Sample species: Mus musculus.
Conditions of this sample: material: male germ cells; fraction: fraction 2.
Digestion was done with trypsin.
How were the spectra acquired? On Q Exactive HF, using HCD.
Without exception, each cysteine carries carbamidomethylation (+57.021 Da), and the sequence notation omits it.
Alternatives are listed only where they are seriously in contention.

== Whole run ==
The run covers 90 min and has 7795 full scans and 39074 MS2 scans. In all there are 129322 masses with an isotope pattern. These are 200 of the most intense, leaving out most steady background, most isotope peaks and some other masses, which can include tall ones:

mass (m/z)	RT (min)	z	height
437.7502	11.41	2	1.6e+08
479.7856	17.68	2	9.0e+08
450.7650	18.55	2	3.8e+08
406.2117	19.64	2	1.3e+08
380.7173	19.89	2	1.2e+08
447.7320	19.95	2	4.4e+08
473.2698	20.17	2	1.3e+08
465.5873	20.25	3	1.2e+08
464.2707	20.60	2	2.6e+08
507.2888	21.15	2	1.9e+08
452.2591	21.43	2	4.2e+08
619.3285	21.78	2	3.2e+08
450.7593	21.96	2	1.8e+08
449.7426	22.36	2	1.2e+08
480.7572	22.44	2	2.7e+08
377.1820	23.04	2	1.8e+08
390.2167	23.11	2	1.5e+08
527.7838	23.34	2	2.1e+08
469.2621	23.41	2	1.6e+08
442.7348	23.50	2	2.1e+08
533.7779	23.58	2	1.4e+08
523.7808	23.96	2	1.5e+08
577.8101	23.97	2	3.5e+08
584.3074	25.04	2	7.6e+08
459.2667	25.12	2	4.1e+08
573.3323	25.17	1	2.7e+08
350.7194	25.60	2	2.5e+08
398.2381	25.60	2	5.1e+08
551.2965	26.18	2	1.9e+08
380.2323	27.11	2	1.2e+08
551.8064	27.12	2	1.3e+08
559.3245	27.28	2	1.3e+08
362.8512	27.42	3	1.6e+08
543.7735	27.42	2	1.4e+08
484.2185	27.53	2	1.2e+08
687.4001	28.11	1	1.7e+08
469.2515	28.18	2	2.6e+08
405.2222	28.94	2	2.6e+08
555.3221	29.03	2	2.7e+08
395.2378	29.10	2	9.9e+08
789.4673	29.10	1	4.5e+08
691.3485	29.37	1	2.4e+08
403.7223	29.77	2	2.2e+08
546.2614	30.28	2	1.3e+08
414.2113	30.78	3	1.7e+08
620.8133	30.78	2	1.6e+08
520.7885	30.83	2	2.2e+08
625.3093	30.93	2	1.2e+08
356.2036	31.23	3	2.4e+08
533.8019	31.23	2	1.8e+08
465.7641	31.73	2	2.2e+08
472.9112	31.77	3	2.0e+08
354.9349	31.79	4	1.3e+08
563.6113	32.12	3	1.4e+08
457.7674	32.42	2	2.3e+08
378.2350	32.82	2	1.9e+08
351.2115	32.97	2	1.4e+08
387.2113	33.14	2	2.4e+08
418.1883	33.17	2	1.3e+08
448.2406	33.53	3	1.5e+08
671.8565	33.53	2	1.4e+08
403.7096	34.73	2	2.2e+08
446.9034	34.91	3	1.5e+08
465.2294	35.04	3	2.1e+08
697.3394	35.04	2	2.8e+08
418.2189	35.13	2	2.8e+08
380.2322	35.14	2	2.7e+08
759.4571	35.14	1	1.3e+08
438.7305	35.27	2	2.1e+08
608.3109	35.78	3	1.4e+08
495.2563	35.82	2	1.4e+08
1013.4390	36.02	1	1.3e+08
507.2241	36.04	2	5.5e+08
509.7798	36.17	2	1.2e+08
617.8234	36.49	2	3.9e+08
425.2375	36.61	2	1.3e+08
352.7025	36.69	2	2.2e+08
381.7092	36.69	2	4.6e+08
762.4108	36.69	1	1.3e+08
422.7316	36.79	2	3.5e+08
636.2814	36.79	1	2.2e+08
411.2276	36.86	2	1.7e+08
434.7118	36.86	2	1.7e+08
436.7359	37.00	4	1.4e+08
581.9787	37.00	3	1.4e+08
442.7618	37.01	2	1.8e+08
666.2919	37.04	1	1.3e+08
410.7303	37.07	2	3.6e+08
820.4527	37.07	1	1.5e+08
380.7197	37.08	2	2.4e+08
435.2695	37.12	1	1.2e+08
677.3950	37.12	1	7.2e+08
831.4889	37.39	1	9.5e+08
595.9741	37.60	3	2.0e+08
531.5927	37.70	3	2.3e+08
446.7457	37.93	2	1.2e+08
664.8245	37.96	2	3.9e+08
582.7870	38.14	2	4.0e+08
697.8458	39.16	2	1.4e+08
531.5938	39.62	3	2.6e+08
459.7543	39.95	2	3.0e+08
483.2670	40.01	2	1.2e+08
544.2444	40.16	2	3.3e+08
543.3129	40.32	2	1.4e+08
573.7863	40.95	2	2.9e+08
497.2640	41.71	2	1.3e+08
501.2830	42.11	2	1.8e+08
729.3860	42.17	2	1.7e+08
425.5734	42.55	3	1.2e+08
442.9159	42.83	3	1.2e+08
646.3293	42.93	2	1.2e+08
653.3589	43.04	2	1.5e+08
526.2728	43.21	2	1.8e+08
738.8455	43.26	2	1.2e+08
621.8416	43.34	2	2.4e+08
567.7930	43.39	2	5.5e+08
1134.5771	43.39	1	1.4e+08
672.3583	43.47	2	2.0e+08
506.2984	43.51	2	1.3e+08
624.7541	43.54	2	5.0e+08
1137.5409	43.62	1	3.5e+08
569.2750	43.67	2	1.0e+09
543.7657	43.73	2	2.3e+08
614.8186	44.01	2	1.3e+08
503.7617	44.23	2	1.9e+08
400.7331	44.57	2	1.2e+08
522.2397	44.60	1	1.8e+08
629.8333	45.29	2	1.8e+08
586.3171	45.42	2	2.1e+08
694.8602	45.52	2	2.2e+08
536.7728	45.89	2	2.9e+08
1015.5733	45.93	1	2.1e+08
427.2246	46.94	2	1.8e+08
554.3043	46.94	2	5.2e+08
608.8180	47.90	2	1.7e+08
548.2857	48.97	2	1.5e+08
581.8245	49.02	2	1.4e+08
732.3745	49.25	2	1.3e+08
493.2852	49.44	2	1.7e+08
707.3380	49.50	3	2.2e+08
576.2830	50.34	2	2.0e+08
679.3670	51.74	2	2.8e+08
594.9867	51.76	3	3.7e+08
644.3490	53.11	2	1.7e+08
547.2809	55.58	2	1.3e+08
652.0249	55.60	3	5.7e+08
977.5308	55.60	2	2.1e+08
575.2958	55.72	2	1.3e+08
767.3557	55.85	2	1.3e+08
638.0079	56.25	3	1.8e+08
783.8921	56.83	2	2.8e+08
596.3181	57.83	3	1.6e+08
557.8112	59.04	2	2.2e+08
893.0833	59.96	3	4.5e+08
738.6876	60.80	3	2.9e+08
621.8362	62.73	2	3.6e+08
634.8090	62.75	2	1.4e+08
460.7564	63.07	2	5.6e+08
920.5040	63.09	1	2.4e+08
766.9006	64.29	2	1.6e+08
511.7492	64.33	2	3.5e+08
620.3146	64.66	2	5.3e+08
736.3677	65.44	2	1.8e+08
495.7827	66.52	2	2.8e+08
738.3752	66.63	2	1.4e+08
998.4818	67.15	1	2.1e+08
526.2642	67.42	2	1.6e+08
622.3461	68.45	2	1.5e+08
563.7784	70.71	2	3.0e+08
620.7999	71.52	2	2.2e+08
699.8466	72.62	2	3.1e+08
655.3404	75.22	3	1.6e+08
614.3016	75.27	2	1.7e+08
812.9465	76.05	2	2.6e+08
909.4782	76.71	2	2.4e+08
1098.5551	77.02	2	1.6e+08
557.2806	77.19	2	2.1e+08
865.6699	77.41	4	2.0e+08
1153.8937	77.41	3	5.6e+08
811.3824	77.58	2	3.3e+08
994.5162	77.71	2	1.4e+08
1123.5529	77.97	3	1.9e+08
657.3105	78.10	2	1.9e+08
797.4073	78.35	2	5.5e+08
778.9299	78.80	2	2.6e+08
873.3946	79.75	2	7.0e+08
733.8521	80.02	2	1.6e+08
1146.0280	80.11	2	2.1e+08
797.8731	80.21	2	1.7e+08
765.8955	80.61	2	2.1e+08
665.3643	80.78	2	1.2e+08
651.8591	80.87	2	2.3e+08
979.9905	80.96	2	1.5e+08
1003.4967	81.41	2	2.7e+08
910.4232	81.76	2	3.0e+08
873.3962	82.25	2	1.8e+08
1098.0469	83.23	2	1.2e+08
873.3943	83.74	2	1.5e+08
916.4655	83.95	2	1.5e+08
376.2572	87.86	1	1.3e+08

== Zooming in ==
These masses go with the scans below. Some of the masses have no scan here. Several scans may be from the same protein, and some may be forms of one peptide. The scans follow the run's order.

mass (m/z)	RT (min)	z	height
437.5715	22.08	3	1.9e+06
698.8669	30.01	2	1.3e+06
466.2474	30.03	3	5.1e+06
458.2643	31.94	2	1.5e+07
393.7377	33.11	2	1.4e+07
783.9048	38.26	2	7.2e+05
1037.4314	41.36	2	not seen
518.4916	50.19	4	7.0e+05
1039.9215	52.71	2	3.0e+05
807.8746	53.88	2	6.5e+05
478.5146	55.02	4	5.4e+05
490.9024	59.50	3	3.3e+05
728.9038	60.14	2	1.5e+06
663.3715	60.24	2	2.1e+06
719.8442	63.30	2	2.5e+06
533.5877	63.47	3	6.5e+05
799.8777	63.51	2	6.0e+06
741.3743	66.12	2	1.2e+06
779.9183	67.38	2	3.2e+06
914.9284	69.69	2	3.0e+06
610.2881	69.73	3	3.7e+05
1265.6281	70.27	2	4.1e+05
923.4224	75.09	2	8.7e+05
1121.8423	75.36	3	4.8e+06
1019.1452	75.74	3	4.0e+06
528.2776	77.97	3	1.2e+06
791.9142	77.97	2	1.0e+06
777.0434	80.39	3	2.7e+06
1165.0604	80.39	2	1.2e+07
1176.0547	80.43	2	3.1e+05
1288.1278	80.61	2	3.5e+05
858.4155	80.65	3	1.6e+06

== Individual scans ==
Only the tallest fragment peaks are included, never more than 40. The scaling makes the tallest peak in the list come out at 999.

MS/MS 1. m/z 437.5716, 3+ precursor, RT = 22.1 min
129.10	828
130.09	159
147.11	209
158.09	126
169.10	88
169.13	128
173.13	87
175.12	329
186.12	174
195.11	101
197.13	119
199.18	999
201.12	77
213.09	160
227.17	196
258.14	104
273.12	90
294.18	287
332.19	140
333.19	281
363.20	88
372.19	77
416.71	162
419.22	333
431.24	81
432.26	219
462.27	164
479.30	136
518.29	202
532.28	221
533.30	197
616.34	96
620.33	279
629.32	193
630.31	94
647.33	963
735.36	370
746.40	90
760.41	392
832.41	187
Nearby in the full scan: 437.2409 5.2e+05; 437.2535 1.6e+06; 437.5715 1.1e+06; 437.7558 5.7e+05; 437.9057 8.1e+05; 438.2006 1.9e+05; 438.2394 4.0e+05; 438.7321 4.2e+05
Assigned peaks:
- y1, 175.12
- y3, 333.19
- y4, 432.26
- y5, 533.30
- y6, 620.33
- y7, 735.36
- y8, 832.41
- y8^2, 416.71
- b2, 186.12
- b5, 479.30
- y1-NH3, 158.09
- b2-NH3, 169.10
- b4-NH3, 363.20
- b5-NH3, 462.27
- internal-VSA, 258.14
- internal-PPV, 294.18
Call: GKPPVPN(deam)STVSAR (confidence 0.99)
From: Treacle protein (Tcof1, O08784)

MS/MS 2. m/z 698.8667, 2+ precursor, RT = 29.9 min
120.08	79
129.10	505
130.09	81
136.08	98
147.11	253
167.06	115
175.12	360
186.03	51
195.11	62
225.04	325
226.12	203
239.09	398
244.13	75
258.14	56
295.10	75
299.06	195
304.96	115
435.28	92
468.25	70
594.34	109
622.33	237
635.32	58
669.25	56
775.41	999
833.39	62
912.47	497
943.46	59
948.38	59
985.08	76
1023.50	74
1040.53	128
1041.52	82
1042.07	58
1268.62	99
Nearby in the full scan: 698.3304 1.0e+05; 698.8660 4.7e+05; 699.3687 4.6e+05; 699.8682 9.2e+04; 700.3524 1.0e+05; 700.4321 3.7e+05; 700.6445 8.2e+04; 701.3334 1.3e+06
Assigned peaks:
- y1, 175.12
- y3, 435.28
- y6, 775.41
- y7, 912.47
- y8, 1040.53
- y10, 1268.62
- b2, 244.13
- b5, 622.33
- y8-NH3, 1023.50
- b2-H2O, 226.12
- b4-NH3, 468.25
- a5, 594.34
- Imm-F, 120.08
Call: KDLQHPNEFIR (confidence 0.99)
From: Coatomer subunit beta (Copb1, Q9JIF7)

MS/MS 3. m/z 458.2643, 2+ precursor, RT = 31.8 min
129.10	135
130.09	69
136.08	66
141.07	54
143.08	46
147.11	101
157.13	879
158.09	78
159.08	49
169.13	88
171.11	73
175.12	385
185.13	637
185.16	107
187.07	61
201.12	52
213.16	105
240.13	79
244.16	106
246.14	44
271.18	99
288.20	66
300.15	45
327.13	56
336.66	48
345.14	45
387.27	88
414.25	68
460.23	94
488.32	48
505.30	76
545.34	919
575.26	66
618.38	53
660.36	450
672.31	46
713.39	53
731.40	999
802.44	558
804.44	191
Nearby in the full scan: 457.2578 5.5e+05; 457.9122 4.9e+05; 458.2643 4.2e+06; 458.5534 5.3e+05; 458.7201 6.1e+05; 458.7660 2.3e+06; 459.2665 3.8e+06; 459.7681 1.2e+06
Assigned peaks:
- y1, 175.12
- y2, 288.20
- y3, 387.27
- y4, 488.32
- y5, 545.34
- y6, 660.36
- y7, 731.40
- y8, 802.44
- b2, 185.13
- y1-NH3, 158.09
- y2-NH3, 271.18
- y7-H2O, 713.39
- a2, 157.13
- internal-GT-H2O, 141.07
- internal-AA, 143.08
- internal-GT, 159.08
- internal-VL-CO, 185.16
- internal-AD, 187.07
- internal-TV, 201.12
- internal-VL, 213.16
- internal-ADGT, 345.14
Call: LAADGTVLR (confidence 0.99)
From: 5'-nucleotidase domain-containing protein 1 (Nt5dc1, Q8C5P5)

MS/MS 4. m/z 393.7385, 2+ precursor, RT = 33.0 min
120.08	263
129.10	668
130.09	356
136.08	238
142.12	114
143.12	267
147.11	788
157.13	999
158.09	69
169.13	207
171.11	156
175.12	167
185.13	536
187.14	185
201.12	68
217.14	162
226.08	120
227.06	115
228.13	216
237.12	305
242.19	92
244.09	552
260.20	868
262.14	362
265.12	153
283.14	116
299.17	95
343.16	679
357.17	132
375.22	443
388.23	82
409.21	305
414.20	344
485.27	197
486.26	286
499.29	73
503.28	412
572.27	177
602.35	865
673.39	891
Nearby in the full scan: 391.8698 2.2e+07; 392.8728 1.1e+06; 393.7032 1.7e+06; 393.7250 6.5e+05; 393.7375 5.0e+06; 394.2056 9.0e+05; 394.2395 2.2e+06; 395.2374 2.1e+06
Assigned peaks:
- y1, 147.11
- y2, 260.20
- y3, 375.22
- y4, 503.28
- y5, 602.35
- y6, 673.39
- b2, 185.13
- y1-H2O, 129.10
- y1-NH3, 130.09
- y2-H2O, 242.19
- y4-H2O, 485.27
- y4-NH3, 486.26
- a2, 157.13
- internal-AV-CO, 143.12
- internal-AV, 171.11
- internal-VQ, 228.13
- internal-QD, 244.09
- internal-AVQ, 299.17
- internal-VQD, 343.16
- internal-QDL, 357.17
- internal-AVQD, 414.20
Call: LAVQDLK (confidence 0.99)
From: Leucine--tRNA ligase, cytoplasmic (Lars1, Q8BMJ2) (or a close relative)

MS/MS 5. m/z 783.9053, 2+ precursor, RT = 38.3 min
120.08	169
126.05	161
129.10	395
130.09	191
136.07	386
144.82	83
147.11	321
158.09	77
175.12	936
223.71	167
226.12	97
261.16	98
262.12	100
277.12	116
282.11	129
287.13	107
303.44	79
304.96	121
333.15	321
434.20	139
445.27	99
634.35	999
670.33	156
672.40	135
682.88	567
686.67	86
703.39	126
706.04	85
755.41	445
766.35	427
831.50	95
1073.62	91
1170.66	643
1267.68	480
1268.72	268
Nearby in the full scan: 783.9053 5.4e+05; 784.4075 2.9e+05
Assigned peaks:
- y1, 147.11
- y4, 445.27
- y6, 672.40
- y10, 1073.62
- y11, 1170.66
- y12, 1267.68
- y12^2, 634.35
- y13^2, 682.88
- y1-H2O, 129.10
- y1-NH3, 130.09
- b3-H2O, 282.11
Call: DSPPPSSNIVQGQIK (confidence 0.98)
From: WD repeat-containing protein 7 (Wdr7, Q920I9)

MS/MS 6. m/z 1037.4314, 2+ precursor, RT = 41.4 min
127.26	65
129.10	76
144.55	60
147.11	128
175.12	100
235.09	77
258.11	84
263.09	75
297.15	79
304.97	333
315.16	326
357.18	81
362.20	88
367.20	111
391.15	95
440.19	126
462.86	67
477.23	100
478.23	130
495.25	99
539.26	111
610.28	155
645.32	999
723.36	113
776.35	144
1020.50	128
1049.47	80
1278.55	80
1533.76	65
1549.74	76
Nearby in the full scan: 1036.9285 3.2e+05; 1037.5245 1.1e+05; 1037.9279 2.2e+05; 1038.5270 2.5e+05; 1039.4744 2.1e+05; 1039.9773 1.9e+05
Assigned peaks:
- y1, 147.11
- y3, 362.20
- y4, 477.23
- y6, 645.32
- y7, 776.35
- y10, 1049.47
- b2, 263.09
- b3, 391.15
- y1-H2O, 129.10
- a2, 235.09
- internal-QE, 258.11
Call: MMQEQM(ox)TGAAMAMPADTNK isolated at M+1 (confidence 0.85); alternatively none of these (confidence 0.15)
From: ER membrane protein complex subunit 3 (Emc3, Q99KI3)

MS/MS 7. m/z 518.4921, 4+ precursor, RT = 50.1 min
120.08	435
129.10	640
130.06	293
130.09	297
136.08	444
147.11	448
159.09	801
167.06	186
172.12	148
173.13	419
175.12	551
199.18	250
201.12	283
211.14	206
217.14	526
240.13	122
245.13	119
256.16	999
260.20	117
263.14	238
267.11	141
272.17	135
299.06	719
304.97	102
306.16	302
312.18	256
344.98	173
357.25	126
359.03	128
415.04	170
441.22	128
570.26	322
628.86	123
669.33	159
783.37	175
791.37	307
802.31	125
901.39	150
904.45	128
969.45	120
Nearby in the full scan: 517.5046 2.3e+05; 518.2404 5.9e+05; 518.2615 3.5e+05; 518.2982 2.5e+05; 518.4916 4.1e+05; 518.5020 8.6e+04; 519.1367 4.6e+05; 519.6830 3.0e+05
Assigned peaks:
- y1, 175.12
- y2, 312.18
- y3, 441.22
- y4, 570.26
- y5, 669.33
- y6, 783.37
- y7, 969.45
- b2, 201.12
- a2, 173.13
- Imm-Y, 136.08
- Imm-W, 159.09
Call: LSPGYHESMVWNVEEHR isolated at M+1 (confidence 0.99)
From: Protein O-mannosyl-transferase 1 (Pomt1, Q8R2R1)

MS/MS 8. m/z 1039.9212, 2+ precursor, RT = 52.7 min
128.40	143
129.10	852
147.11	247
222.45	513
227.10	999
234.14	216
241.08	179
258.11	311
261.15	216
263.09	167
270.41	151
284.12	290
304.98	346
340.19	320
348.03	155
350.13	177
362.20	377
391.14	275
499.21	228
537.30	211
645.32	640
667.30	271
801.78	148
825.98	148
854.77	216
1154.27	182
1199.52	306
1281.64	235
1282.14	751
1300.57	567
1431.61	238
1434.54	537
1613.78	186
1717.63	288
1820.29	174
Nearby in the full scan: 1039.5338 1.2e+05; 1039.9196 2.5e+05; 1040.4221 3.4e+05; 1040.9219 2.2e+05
Assigned peaks:
- y1, 147.11
- y2, 261.15
- y3, 362.20
- y4, 499.21
- y6, 667.30
- y12, 1199.52
- y13, 1300.57
- y14, 1431.61
- b2, 263.09
- b3, 391.14
- b16, 1717.63
- y1-H2O, 129.10
Call: MMQEQMTGAAMAMPADTNK with a sodium ion in place of a proton (+21.982 Da); the site is not settled (confidence 0.90)
From: ER membrane protein complex subunit 3 (Emc3, Q99KI3)

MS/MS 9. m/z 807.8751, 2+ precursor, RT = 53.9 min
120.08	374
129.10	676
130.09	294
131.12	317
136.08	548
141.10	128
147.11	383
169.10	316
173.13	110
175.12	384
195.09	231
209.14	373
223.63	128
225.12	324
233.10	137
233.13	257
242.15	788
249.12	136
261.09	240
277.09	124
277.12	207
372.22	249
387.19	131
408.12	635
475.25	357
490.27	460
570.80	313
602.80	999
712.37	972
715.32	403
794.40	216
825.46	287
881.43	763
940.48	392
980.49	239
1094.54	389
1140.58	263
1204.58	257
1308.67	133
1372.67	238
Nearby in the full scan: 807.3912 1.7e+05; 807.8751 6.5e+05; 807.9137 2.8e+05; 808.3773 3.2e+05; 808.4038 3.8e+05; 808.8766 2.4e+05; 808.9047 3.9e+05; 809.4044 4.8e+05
Assigned peaks:
- y1, 147.11
- y4, 475.25
- y7, 794.40
- y8, 881.43
- y9, 980.49
- y10, 1094.54
- b2, 261.09
- b3, 408.12
- y1-H2O, 129.10
- y1-NH3, 130.09
- y3-NH3, 387.19
- a2, 233.10
- Imm-Y, 136.08
Call: MEM(ox)INVSGYVAQEK (confidence 0.65); alternatively M(ox)EMINVSGYVAQEK (confidence 0.30)
The site of the modification is ambiguous.
From: Lon protease homolog, mitochondrial (Lonp1, Q8CGK3)

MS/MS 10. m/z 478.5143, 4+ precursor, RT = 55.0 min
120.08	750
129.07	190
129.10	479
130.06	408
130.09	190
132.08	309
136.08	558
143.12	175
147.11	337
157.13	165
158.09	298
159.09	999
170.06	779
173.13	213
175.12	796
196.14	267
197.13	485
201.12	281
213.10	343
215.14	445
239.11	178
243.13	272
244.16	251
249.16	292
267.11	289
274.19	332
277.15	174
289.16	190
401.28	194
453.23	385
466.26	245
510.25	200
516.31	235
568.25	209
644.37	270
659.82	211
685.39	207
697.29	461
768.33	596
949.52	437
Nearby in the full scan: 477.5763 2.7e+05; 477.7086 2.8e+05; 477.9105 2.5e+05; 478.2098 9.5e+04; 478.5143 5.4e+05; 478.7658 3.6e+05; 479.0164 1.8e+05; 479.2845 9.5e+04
Assigned peaks:
- y1, 175.12
- y3, 401.28
- y4, 516.31
- y5, 644.37
- y8, 949.52
- y1-NH3, 158.09
- b4-H2O, 466.26
Call: QILEIVHEPAHQDILR (confidence 0.90)
From: Lysosomal-trafficking regulator (Lyst, P97412)

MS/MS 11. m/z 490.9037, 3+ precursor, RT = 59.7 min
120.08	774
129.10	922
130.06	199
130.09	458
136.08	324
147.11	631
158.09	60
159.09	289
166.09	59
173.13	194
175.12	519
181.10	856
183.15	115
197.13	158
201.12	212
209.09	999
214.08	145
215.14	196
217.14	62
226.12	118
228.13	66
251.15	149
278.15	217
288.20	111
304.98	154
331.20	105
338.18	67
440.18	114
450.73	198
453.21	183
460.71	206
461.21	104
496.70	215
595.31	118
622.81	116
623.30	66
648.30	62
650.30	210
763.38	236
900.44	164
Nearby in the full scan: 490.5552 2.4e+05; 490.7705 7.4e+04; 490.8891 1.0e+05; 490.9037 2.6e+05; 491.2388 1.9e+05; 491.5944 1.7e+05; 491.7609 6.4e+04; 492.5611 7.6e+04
Assigned peaks:
- y1, 147.11
- y2, 278.15
- y5, 650.30
- y6, 763.38
- y7, 900.44
- y7^2, 450.73
- y11^2, 622.81
- y1-H2O, 129.10
- y1-NH3, 130.09
- b2-H2O, 209.09
- b5-H2O, 440.18
- internal-SLH, 338.18
- Imm-W, 159.09
Call: EPGSSLHLEGWMK (confidence 0.99)
From: Citron Rho-interacting kinase (Cit, P49025)

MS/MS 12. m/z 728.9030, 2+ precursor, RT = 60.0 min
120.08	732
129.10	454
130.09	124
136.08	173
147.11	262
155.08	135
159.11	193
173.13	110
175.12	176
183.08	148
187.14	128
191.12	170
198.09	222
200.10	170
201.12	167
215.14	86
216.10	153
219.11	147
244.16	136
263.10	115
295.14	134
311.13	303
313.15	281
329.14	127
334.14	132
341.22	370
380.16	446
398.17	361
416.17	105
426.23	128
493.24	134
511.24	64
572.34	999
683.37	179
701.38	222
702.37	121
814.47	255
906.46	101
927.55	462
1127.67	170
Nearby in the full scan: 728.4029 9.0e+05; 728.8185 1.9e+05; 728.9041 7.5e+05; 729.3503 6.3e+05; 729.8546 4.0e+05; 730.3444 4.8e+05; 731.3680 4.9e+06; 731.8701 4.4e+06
Assigned peaks:
- y1, 147.11
- y5, 572.34
- y6, 701.38
- y7, 814.47
- y8, 927.55
- y10, 1127.67
- b3, 329.14
- b4, 416.17
- y1-H2O, 129.10
- y1-NH3, 130.09
- y6-H2O, 683.37
- b2-H2O, 183.08
- b3-H2O, 311.13
- b4-H2O, 398.17
- b5-H2O, 511.24
- internal-SI-CO, 173.13
- internal-QS-H2O, 198.09
- internal-AQ, 200.10
- internal-SI, 201.12
- internal-QS, 216.10
- internal-PSQ-H2O, 295.14
- internal-PSQ, 313.15
- internal-PSQL, 426.23
Call: EAQSILLEPSQLK isolated at M+1 (confidence 0.99)
From: Lysosomal-trafficking regulator (Lyst, P97412)

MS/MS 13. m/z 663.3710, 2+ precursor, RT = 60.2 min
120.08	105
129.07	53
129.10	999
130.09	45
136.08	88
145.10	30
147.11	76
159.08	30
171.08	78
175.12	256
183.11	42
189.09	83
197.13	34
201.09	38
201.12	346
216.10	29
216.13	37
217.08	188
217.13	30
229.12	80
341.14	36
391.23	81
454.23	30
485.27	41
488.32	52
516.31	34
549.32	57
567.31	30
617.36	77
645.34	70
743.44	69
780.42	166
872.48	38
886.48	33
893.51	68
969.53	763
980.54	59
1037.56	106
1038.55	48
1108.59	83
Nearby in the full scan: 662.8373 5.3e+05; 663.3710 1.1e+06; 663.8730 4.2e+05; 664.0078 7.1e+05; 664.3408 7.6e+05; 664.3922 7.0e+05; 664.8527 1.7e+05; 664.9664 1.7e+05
Assigned peaks:
- y1, 175.12
- y4, 516.31
- y6, 743.44
- y7, 872.48
- y8, 969.53
- y8^2, 485.27
- y9^2, 549.32
- b2, 229.12
- b10-H2O^2, 567.31
- a2, 201.12
- internal-PEN, 341.14
- internal-PENI, 454.23
Call: DIKPENILIDR (confidence 0.65); alternatively DLKPENILLDR (confidence 0.35)
I/L variants: identical fragment masses.
From: Citron Rho-interacting kinase (Cit, P49025) (or a close relative)

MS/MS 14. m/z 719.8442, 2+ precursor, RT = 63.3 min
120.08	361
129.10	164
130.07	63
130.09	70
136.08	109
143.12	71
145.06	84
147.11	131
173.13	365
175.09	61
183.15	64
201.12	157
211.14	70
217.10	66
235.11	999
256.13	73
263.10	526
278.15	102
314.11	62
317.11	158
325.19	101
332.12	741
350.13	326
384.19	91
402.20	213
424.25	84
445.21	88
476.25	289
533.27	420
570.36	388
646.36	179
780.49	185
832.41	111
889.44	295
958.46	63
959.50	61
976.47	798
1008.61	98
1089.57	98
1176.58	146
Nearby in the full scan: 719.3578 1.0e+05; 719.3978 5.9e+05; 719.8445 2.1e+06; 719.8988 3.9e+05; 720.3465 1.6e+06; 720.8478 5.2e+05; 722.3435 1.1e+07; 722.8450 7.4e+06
Assigned peaks:
- y1, 147.11
- y2, 278.15
- y4, 476.25
- y5, 533.27
- y6, 646.36
- y8, 832.41
- y9, 889.44
- y10, 976.47
- y12, 1176.58
- b2, 263.10
- b3, 350.13
- y1-H2O, 129.10
- y1-NH3, 130.09
- y10-H2O, 958.46
- b3-H2O, 332.12
- b4-H2O, 445.21
- a2, 235.11
- internal-SI-CO, 173.13
- internal-SI, 201.12
- internal-GPT, 256.13
- Imm-F, 120.08
Call: DFSISGGELGPTMK (confidence 0.99)
From: Long-chain-fatty-acid--CoA ligase ACSBG1 (Acsbg1, Q99PU5)
Another precursor seems to contribute: SGDGIVEPIPLNVK, charge 2, m/z 719.40; its peaks: b2 145.06, b4 317.11, y5 570.36, y7 780.49, y9 1008.61

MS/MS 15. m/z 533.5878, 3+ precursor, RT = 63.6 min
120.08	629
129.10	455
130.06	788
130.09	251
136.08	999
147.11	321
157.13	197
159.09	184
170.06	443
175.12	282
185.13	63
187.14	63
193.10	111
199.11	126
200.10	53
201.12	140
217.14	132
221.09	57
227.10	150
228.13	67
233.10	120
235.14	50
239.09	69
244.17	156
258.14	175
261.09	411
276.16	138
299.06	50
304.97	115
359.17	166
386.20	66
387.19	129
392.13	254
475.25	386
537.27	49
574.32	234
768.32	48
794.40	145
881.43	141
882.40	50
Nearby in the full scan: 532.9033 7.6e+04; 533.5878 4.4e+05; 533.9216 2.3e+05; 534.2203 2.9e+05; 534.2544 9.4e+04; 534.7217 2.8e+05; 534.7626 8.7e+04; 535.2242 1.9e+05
Assigned peaks:
- y1, 147.11
- y2, 276.16
- y4, 475.25
- y5, 574.32
- y7, 794.40
- y8, 881.43
- b2, 261.09
- b3, 392.13
- y1-H2O, 129.10
- y1-NH3, 130.09
- y2-H2O, 258.14
- y3-H2O, 386.20
- y3-NH3, 387.19
- a2, 233.10
- internal-GY-CO, 193.10
- internal-AQ, 200.10
- internal-GY, 221.09
- internal-IN, 228.13
- internal-MIN, 359.17
- Imm-Y, 136.08
Call: MEMINVSGYVAQEK (confidence 0.99)
From: Lon protease homolog, mitochondrial (Lonp1, Q8CGK3)

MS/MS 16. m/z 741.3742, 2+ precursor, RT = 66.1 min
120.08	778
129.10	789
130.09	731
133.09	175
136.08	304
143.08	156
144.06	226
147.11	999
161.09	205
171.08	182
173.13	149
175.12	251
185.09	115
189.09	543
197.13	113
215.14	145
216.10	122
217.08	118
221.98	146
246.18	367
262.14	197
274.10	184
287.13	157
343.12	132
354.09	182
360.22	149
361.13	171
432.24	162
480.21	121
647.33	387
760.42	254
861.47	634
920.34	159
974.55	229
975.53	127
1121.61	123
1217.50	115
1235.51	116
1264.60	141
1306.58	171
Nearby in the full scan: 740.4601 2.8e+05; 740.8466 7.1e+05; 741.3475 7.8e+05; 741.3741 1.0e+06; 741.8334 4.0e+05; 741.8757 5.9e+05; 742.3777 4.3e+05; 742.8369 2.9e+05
Assigned peaks:
- y1, 147.11
- y2, 262.14
- y4, 432.24
- y6, 647.33
- y8, 861.47
- y9, 974.55
- y10, 1121.61
- b2, 189.09
- b4, 361.13
- y1-H2O, 129.10
- y1-NH3, 130.09
- b2-H2O, 171.08
- b4-H2O, 343.12
- a2, 161.09
- internal-LT-H2O, 197.13
- internal-LT, 215.14
- internal-SQ, 216.10
- internal-TGN(deam), 274.10
- internal-SQA, 287.13
- Imm-F, 120.08
Call: STGN(deam)FLTLSQAVDK (confidence 0.98)
From: Leucine--tRNA ligase, cytoplasmic (Lars1, Q8BMJ2)

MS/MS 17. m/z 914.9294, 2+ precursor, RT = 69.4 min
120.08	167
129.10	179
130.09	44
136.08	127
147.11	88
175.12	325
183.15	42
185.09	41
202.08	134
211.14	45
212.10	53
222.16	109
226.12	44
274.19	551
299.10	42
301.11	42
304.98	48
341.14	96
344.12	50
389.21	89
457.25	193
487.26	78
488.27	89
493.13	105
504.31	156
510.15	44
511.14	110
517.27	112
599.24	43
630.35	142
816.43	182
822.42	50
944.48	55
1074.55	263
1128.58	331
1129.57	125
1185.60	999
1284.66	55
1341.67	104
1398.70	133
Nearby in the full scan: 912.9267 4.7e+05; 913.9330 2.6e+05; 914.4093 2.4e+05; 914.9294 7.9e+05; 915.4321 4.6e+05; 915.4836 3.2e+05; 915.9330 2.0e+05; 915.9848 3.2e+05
Assigned peaks:
- y1, 175.12
- y2, 274.19
- y3, 389.21
- y4, 517.27
- y5, 630.35
- y6, 816.43
- y7, 944.48
- y9, 1128.58
- y10, 1185.60
- y11, 1284.66
- y12, 1341.67
- y13, 1398.70
- b2, 202.08
- b3-NH3, 299.10
- internal-PS, 185.09
- internal-NND, 344.12
Call: SNNDGGVGPSQWLQDVR (confidence 0.99)
From: BEN domain containing 2 (Bend2, A0A140LIQ5)

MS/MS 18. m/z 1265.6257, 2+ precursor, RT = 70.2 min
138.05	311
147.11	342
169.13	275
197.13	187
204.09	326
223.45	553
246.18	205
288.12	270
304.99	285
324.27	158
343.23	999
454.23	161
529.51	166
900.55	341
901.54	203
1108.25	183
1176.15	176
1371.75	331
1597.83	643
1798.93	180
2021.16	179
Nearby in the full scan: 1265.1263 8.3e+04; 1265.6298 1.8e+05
Assigned peaks:
- y1, 147.11
- y2, 246.18
- y3, 343.23
- y8, 900.55
- y13, 1371.75
- y15, 1597.83
- y17, 1798.93
- b3, 288.12
- b5-H2O, 454.23
- internal-PV-CO, 169.13
- internal-PV, 197.13
Call: TEGIAVCSNPEPASSEPVTFIPVK isolated at M+1 (confidence 0.90)
From: Nuclear exosome regulator NRDE2 (Nrde2, Q80XC6)

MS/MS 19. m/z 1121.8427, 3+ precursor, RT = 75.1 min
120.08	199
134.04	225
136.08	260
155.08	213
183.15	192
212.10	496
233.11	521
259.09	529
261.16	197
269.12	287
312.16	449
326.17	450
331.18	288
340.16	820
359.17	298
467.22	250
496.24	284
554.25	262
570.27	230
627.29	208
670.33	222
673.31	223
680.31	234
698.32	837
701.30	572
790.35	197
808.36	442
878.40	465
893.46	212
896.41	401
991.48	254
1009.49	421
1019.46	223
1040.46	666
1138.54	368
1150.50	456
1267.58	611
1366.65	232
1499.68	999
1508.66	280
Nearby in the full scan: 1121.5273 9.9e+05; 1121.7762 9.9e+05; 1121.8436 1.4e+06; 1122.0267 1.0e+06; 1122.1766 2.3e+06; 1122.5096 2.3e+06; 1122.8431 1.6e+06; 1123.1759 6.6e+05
Assigned peaks: none
Call: no peptide assigned

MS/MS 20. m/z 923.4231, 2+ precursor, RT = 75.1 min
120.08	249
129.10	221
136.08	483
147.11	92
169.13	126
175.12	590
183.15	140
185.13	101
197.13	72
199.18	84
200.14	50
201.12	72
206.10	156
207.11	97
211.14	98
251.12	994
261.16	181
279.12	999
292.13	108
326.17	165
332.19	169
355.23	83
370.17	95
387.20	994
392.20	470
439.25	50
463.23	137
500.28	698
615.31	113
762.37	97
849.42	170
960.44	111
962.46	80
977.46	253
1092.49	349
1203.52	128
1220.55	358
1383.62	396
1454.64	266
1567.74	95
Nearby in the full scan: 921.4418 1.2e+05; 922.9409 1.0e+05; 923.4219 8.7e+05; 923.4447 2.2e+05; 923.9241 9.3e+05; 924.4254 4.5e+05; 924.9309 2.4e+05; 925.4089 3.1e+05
Assigned peaks:
- y1, 175.12
- y3, 387.20
- y4, 500.28
- y5, 615.31
- y6, 762.37
- y7, 849.42
- y8, 977.46
- y9, 1092.49
- y10, 1220.55
- y11, 1383.62
- y12, 1454.64
- y13, 1567.74
- b2, 279.12
- b3, 392.20
- b4, 463.23
- y3-NH3, 370.17
- y8-NH3, 960.44
- y10-NH3, 1203.52
- a2, 251.12
- internal-IP-CO, 183.15
- internal-LA, 185.13
- internal-IP, 211.14
- internal-FL, 261.16
- internal-YQ, 292.13
- internal-DIP, 326.17
- internal-FLA, 332.19
- Imm-F, 120.08
- Imm-Y, 136.08
Call: MFLAYQDQSFDIPDR (confidence 0.99)
From: Lysosomal-trafficking regulator (Lyst, P97412)

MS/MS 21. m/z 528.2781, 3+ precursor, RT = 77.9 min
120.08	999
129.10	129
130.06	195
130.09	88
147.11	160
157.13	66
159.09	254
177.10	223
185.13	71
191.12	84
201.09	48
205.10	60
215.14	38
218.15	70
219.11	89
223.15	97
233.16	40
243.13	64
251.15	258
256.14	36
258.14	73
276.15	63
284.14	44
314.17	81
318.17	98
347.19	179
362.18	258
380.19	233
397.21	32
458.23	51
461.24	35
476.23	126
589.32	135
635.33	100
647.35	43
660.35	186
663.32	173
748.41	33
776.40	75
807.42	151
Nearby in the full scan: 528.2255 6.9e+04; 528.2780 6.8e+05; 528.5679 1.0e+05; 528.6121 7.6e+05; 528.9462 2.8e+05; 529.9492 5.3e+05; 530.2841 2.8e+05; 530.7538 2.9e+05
Assigned peaks:
- y1, 147.11
- y2, 276.15
- y3, 347.19
- y4, 476.23
- y5, 589.32
- y6, 660.35
- y7, 807.42
- b2, 251.15
- b3, 380.19
- b5, 663.32
- b6, 776.40
- y1-H2O, 129.10
- y1-NH3, 130.09
- y2-H2O, 258.14
- y4-H2O, 458.23
- b3-H2O, 362.18
- a2, 223.15
- a5, 635.33
- a6, 748.41
- internal-AI-CO, 157.13
- internal-AI, 185.13
- internal-FA-CO, 191.12
- internal-EA, 201.09
- internal-LE-CO, 215.14
- internal-FA, 219.11
- internal-LE, 243.13
- internal-PW-CO, 256.14
- internal-PW, 284.14
- internal-AIE, 314.17
- internal-FAIE, 461.24
- Imm-F, 120.08
- Imm-W, 159.09
Call: HLEPWLFAIEAEK (confidence 0.99)
From: Nuclear exosome regulator NRDE2 (Nrde2, Q80XC6)

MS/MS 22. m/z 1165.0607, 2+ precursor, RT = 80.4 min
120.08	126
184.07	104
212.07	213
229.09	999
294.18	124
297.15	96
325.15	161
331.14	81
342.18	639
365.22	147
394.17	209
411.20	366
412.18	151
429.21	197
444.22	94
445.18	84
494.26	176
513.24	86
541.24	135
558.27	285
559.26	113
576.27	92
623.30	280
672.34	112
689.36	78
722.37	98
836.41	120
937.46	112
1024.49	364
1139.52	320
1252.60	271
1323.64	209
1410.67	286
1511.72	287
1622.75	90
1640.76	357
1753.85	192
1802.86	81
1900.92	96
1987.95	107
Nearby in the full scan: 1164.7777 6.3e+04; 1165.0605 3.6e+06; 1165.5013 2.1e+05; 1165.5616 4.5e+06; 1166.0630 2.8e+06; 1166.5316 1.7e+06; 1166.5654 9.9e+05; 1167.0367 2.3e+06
Assigned peaks:
- y2, 294.18
- y3, 365.22
- y4, 494.26
- y5, 623.30
- y6, 722.37
- y7, 836.41
- y8, 937.46
- y9, 1024.49
- y10, 1139.52
- y11, 1252.60
- y12, 1323.64
- y13, 1410.67
- y14, 1511.72
- y15, 1640.76
- y16, 1753.85
- y17, 1900.92
- y18, 1987.95
- b2, 229.09
- b3, 342.18
- b4, 429.21
- b5, 576.27
- b6, 689.36
- y15-H2O, 1622.75
- b2-NH3, 212.07
- b3-NH3, 325.15
- b4-H2O, 411.20
- b4-NH3, 412.18
- b5-H2O, 558.27
- b6-NH3, 672.34
- Imm-F, 120.08
Call: NNLSFIETSALDSTNVEEAFK (confidence 0.99)
From: Ras-related protein Rab-11B (Rab11b, P46638)

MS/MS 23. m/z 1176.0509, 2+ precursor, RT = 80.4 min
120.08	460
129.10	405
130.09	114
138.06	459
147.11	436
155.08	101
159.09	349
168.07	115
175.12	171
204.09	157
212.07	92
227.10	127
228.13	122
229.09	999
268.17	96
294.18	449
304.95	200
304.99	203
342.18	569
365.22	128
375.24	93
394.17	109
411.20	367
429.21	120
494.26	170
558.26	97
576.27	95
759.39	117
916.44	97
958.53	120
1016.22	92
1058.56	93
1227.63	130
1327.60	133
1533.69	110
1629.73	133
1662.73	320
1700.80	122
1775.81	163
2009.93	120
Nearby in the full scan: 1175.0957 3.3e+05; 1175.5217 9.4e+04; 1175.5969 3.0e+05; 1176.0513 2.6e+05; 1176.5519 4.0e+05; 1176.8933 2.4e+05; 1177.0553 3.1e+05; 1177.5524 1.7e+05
Relative to scan 22, the neutral mass is about 21.98 Da heavier. Shared peaks include scan 22's b2, b3, b4, b5, y2, y3 and y4. Moved by the same mass: scan 22's y14 to 1533.69, y15 to 1662.73, y16 to 1775.81, y18 to 2009.93.
Assigned peaks:
- y1, 147.11
- y2, 294.18
- y3, 365.22
- y4, 494.26
- y14, 1533.69
- y15, 1662.73
- y16, 1775.81
- y18, 2009.93
- b2, 229.09
- b3, 342.18
- b4, 429.21
- b5, 576.27
- b12, 1327.60
- b15, 1629.73
- y1-H2O, 129.10
- y1-NH3, 130.09
- b2-NH3, 212.07
- b4-H2O, 411.20
- b5-H2O, 558.26
- internal-NL, 228.13
- Imm-F, 120.08
Call: NNLSFIETSALDSTNVEEAFK with a sodium ion in place of a proton (+21.982 Da) (unlocalised) (confidence 0.90)
From: Ras-related protein Rab-11B (Rab11b, P46638)

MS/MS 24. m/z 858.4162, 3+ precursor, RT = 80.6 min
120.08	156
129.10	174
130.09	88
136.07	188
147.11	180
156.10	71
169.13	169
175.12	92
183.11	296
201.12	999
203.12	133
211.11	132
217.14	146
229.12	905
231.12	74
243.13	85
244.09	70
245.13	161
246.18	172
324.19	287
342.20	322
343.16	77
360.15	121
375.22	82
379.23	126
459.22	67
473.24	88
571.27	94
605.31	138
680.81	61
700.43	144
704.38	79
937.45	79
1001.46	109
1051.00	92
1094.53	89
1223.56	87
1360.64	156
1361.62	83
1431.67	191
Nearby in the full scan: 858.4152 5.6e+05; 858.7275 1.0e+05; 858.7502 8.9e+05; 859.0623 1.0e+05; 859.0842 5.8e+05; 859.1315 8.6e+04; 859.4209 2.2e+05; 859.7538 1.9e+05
Assigned peaks:
- y1, 147.11
- y2, 246.18
- y3, 375.22
- y5, 605.31
- y6, 704.38
- y9, 1094.53
- y10, 1223.56
- y11, 1360.64
- y11^2, 680.81
- y12, 1431.67
- y17^2, 1001.46
- y18^2, 1051.00
- b2, 229.12
- b3, 342.20
- b4, 473.24
- y1-H2O, 129.10
- y1-NH3, 130.09
- b2-H2O, 211.11
- b3-H2O, 324.19
- a2, 201.12
- internal-MV-CO, 203.12
- internal-LM-CO, 217.14
- internal-MV, 231.12
- internal-EN, 244.09
- internal-LM, 245.13
- internal-VEN, 343.16
- internal-MVEV, 459.22
- Imm-F, 120.08
Call: EVLMVEVENVAHEDFQVTEEVK (confidence 0.99)
From: Lon protease homolog, mitochondrial (Lonp1, Q8CGK3)

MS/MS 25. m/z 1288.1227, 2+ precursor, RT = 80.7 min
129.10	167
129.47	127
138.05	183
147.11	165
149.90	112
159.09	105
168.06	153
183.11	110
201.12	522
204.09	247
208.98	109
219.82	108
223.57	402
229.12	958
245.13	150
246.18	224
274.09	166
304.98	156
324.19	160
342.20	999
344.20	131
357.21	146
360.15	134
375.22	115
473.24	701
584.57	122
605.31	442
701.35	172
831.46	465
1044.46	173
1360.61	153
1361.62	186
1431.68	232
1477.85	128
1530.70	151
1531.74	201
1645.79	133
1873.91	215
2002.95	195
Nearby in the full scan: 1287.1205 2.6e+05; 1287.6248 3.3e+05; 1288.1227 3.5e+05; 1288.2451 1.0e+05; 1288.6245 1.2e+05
Assigned peaks:
- y1, 147.11
- y2, 246.18
- y3, 375.22
- y5, 605.31
- y11, 1360.61
- y12, 1431.68
- b2, 229.12
- b3, 342.20
- b4, 473.24
- b6, 701.35
- y1-H2O, 129.10
- y3-H2O, 357.21
- b3-H2O, 324.19
- a2, 201.12
- internal-LM, 245.13
- internal-VLM, 344.20
- y11+i, 1361.62
Call: EVLMVEVENVAHEDFQVTEEVK isolated at M+2 (confidence 0.90)
From: Lon protease homolog, mitochondrial (Lonp1, Q8CGK3)

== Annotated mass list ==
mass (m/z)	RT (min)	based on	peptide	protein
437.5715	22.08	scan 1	GKPPVPN(deam)STVSAR	Tcof1
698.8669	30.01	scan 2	KDLQHPNEFIR	Copb1
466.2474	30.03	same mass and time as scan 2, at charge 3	KDLQHPNEFIR	Copb1
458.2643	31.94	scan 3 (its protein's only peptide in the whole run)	LAADGTVLR	Nt5dc1 (rests on one peptide)
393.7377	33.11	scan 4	LAVQDLK	Lars1 (or a close relative)
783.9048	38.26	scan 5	DSPPPSSNIVQGQIK	Wdr7
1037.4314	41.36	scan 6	MMQEQM(ox)TGAAMAMPADTNK isolated at M+1	Emc3
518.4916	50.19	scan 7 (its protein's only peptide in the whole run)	LSPGYHESMVWNVEEHR isolated at M+1	Pomt1 (rests on one peptide)
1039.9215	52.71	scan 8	MMQEQMTGAAMAMPADTNK with a sodium ion in place of a proton (+21.982 Da) (unlocalised)	Emc3
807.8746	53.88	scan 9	MEM(ox)INVSGYVAQEK (site uncertain)	Lonp1
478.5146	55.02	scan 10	QILEIVHEPAHQDILR	Lyst
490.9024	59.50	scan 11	EPGSSLHLEGWMK	Cit
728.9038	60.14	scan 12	EAQSILLEPSQLK isolated at M+1	Lyst
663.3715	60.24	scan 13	DIKPENILIDR (I or L uncertain)	Cit (or a close relative)
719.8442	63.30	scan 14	DFSISGGELGPTMK	Acsbg1
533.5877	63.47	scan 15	MEMINVSGYVAQEK	Lonp1
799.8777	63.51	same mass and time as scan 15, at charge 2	MEMINVSGYVAQEK	Lonp1
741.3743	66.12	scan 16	STGN(deam)FLTLSQAVDK	Lars1
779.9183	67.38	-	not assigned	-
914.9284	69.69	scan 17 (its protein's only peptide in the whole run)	SNNDGGVGPSQWLQDVR	Bend2 (rests on one peptide)
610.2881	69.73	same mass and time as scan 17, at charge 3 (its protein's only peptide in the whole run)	SNNDGGVGPSQWLQDVR	Bend2 (rests on one peptide)
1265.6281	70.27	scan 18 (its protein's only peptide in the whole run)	TEGIAVCSNPEPASSEPVTFIPVK isolated at M+1	Nrde2 (rests on one peptide)
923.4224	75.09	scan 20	MFLAYQDQSFDIPDR	Lyst
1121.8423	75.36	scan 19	not assigned	-
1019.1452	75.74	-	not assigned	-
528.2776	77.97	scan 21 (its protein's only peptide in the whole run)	HLEPWLFAIEAEK	Nrde2 (rests on one peptide)
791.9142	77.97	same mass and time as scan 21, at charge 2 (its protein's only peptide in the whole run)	HLEPWLFAIEAEK	Nrde2 (rests on one peptide)
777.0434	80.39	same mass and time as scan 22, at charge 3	NNLSFIETSALDSTNVEEAFK	Rab11b
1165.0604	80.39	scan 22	NNLSFIETSALDSTNVEEAFK	Rab11b
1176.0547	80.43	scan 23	NNLSFIETSALDSTNVEEAFK plus a sodium ion in place of a proton (+21.982 Da), site not determined	Rab11b
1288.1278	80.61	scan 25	EVLMVEVENVAHEDFQVTEEVK isolated at M+2	Lonp1
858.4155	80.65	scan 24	EVLMVEVENVAHEDFQVTEEVK	Lonp1

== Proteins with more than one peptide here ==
- Scans 4 and 16: 2 peptides of Leucine--tRNA ligase, cytoplasmic (Lars1, Q8BMJ2). These scans cover residues 189-195 and 722-735 of its 1178 residues. 1 of the peptides could also come from a close relative.
- Scans 9, 15, 24 and 25: 2 peptides of Lon protease homolog, mitochondrial (Lonp1, Q8CGK3). These scans cover residues 258-279 and 642-655 of its 949 residues.
- Scans 10, 12 and 20: 3 peptides of Lysosomal-trafficking regulator (Lyst, P97412). These scans cover residues 1773-1785, 2750-2765 and 3243-3257 of its 3788 residues.
- Scans 11 and 13: 2 peptides of Citron Rho-interacting kinase (Cit, P49025). These scans cover residues 221-231 and 1465-1477 of its 2055 residues. 1 of the peptides could also come from a close relative.
- Scans 18 and 21: 2 peptides of Nuclear exosome regulator NRDE2 (Nrde2, Q80XC6). These scans cover residues 242-265 and 1038-1050 of its 1172 residues.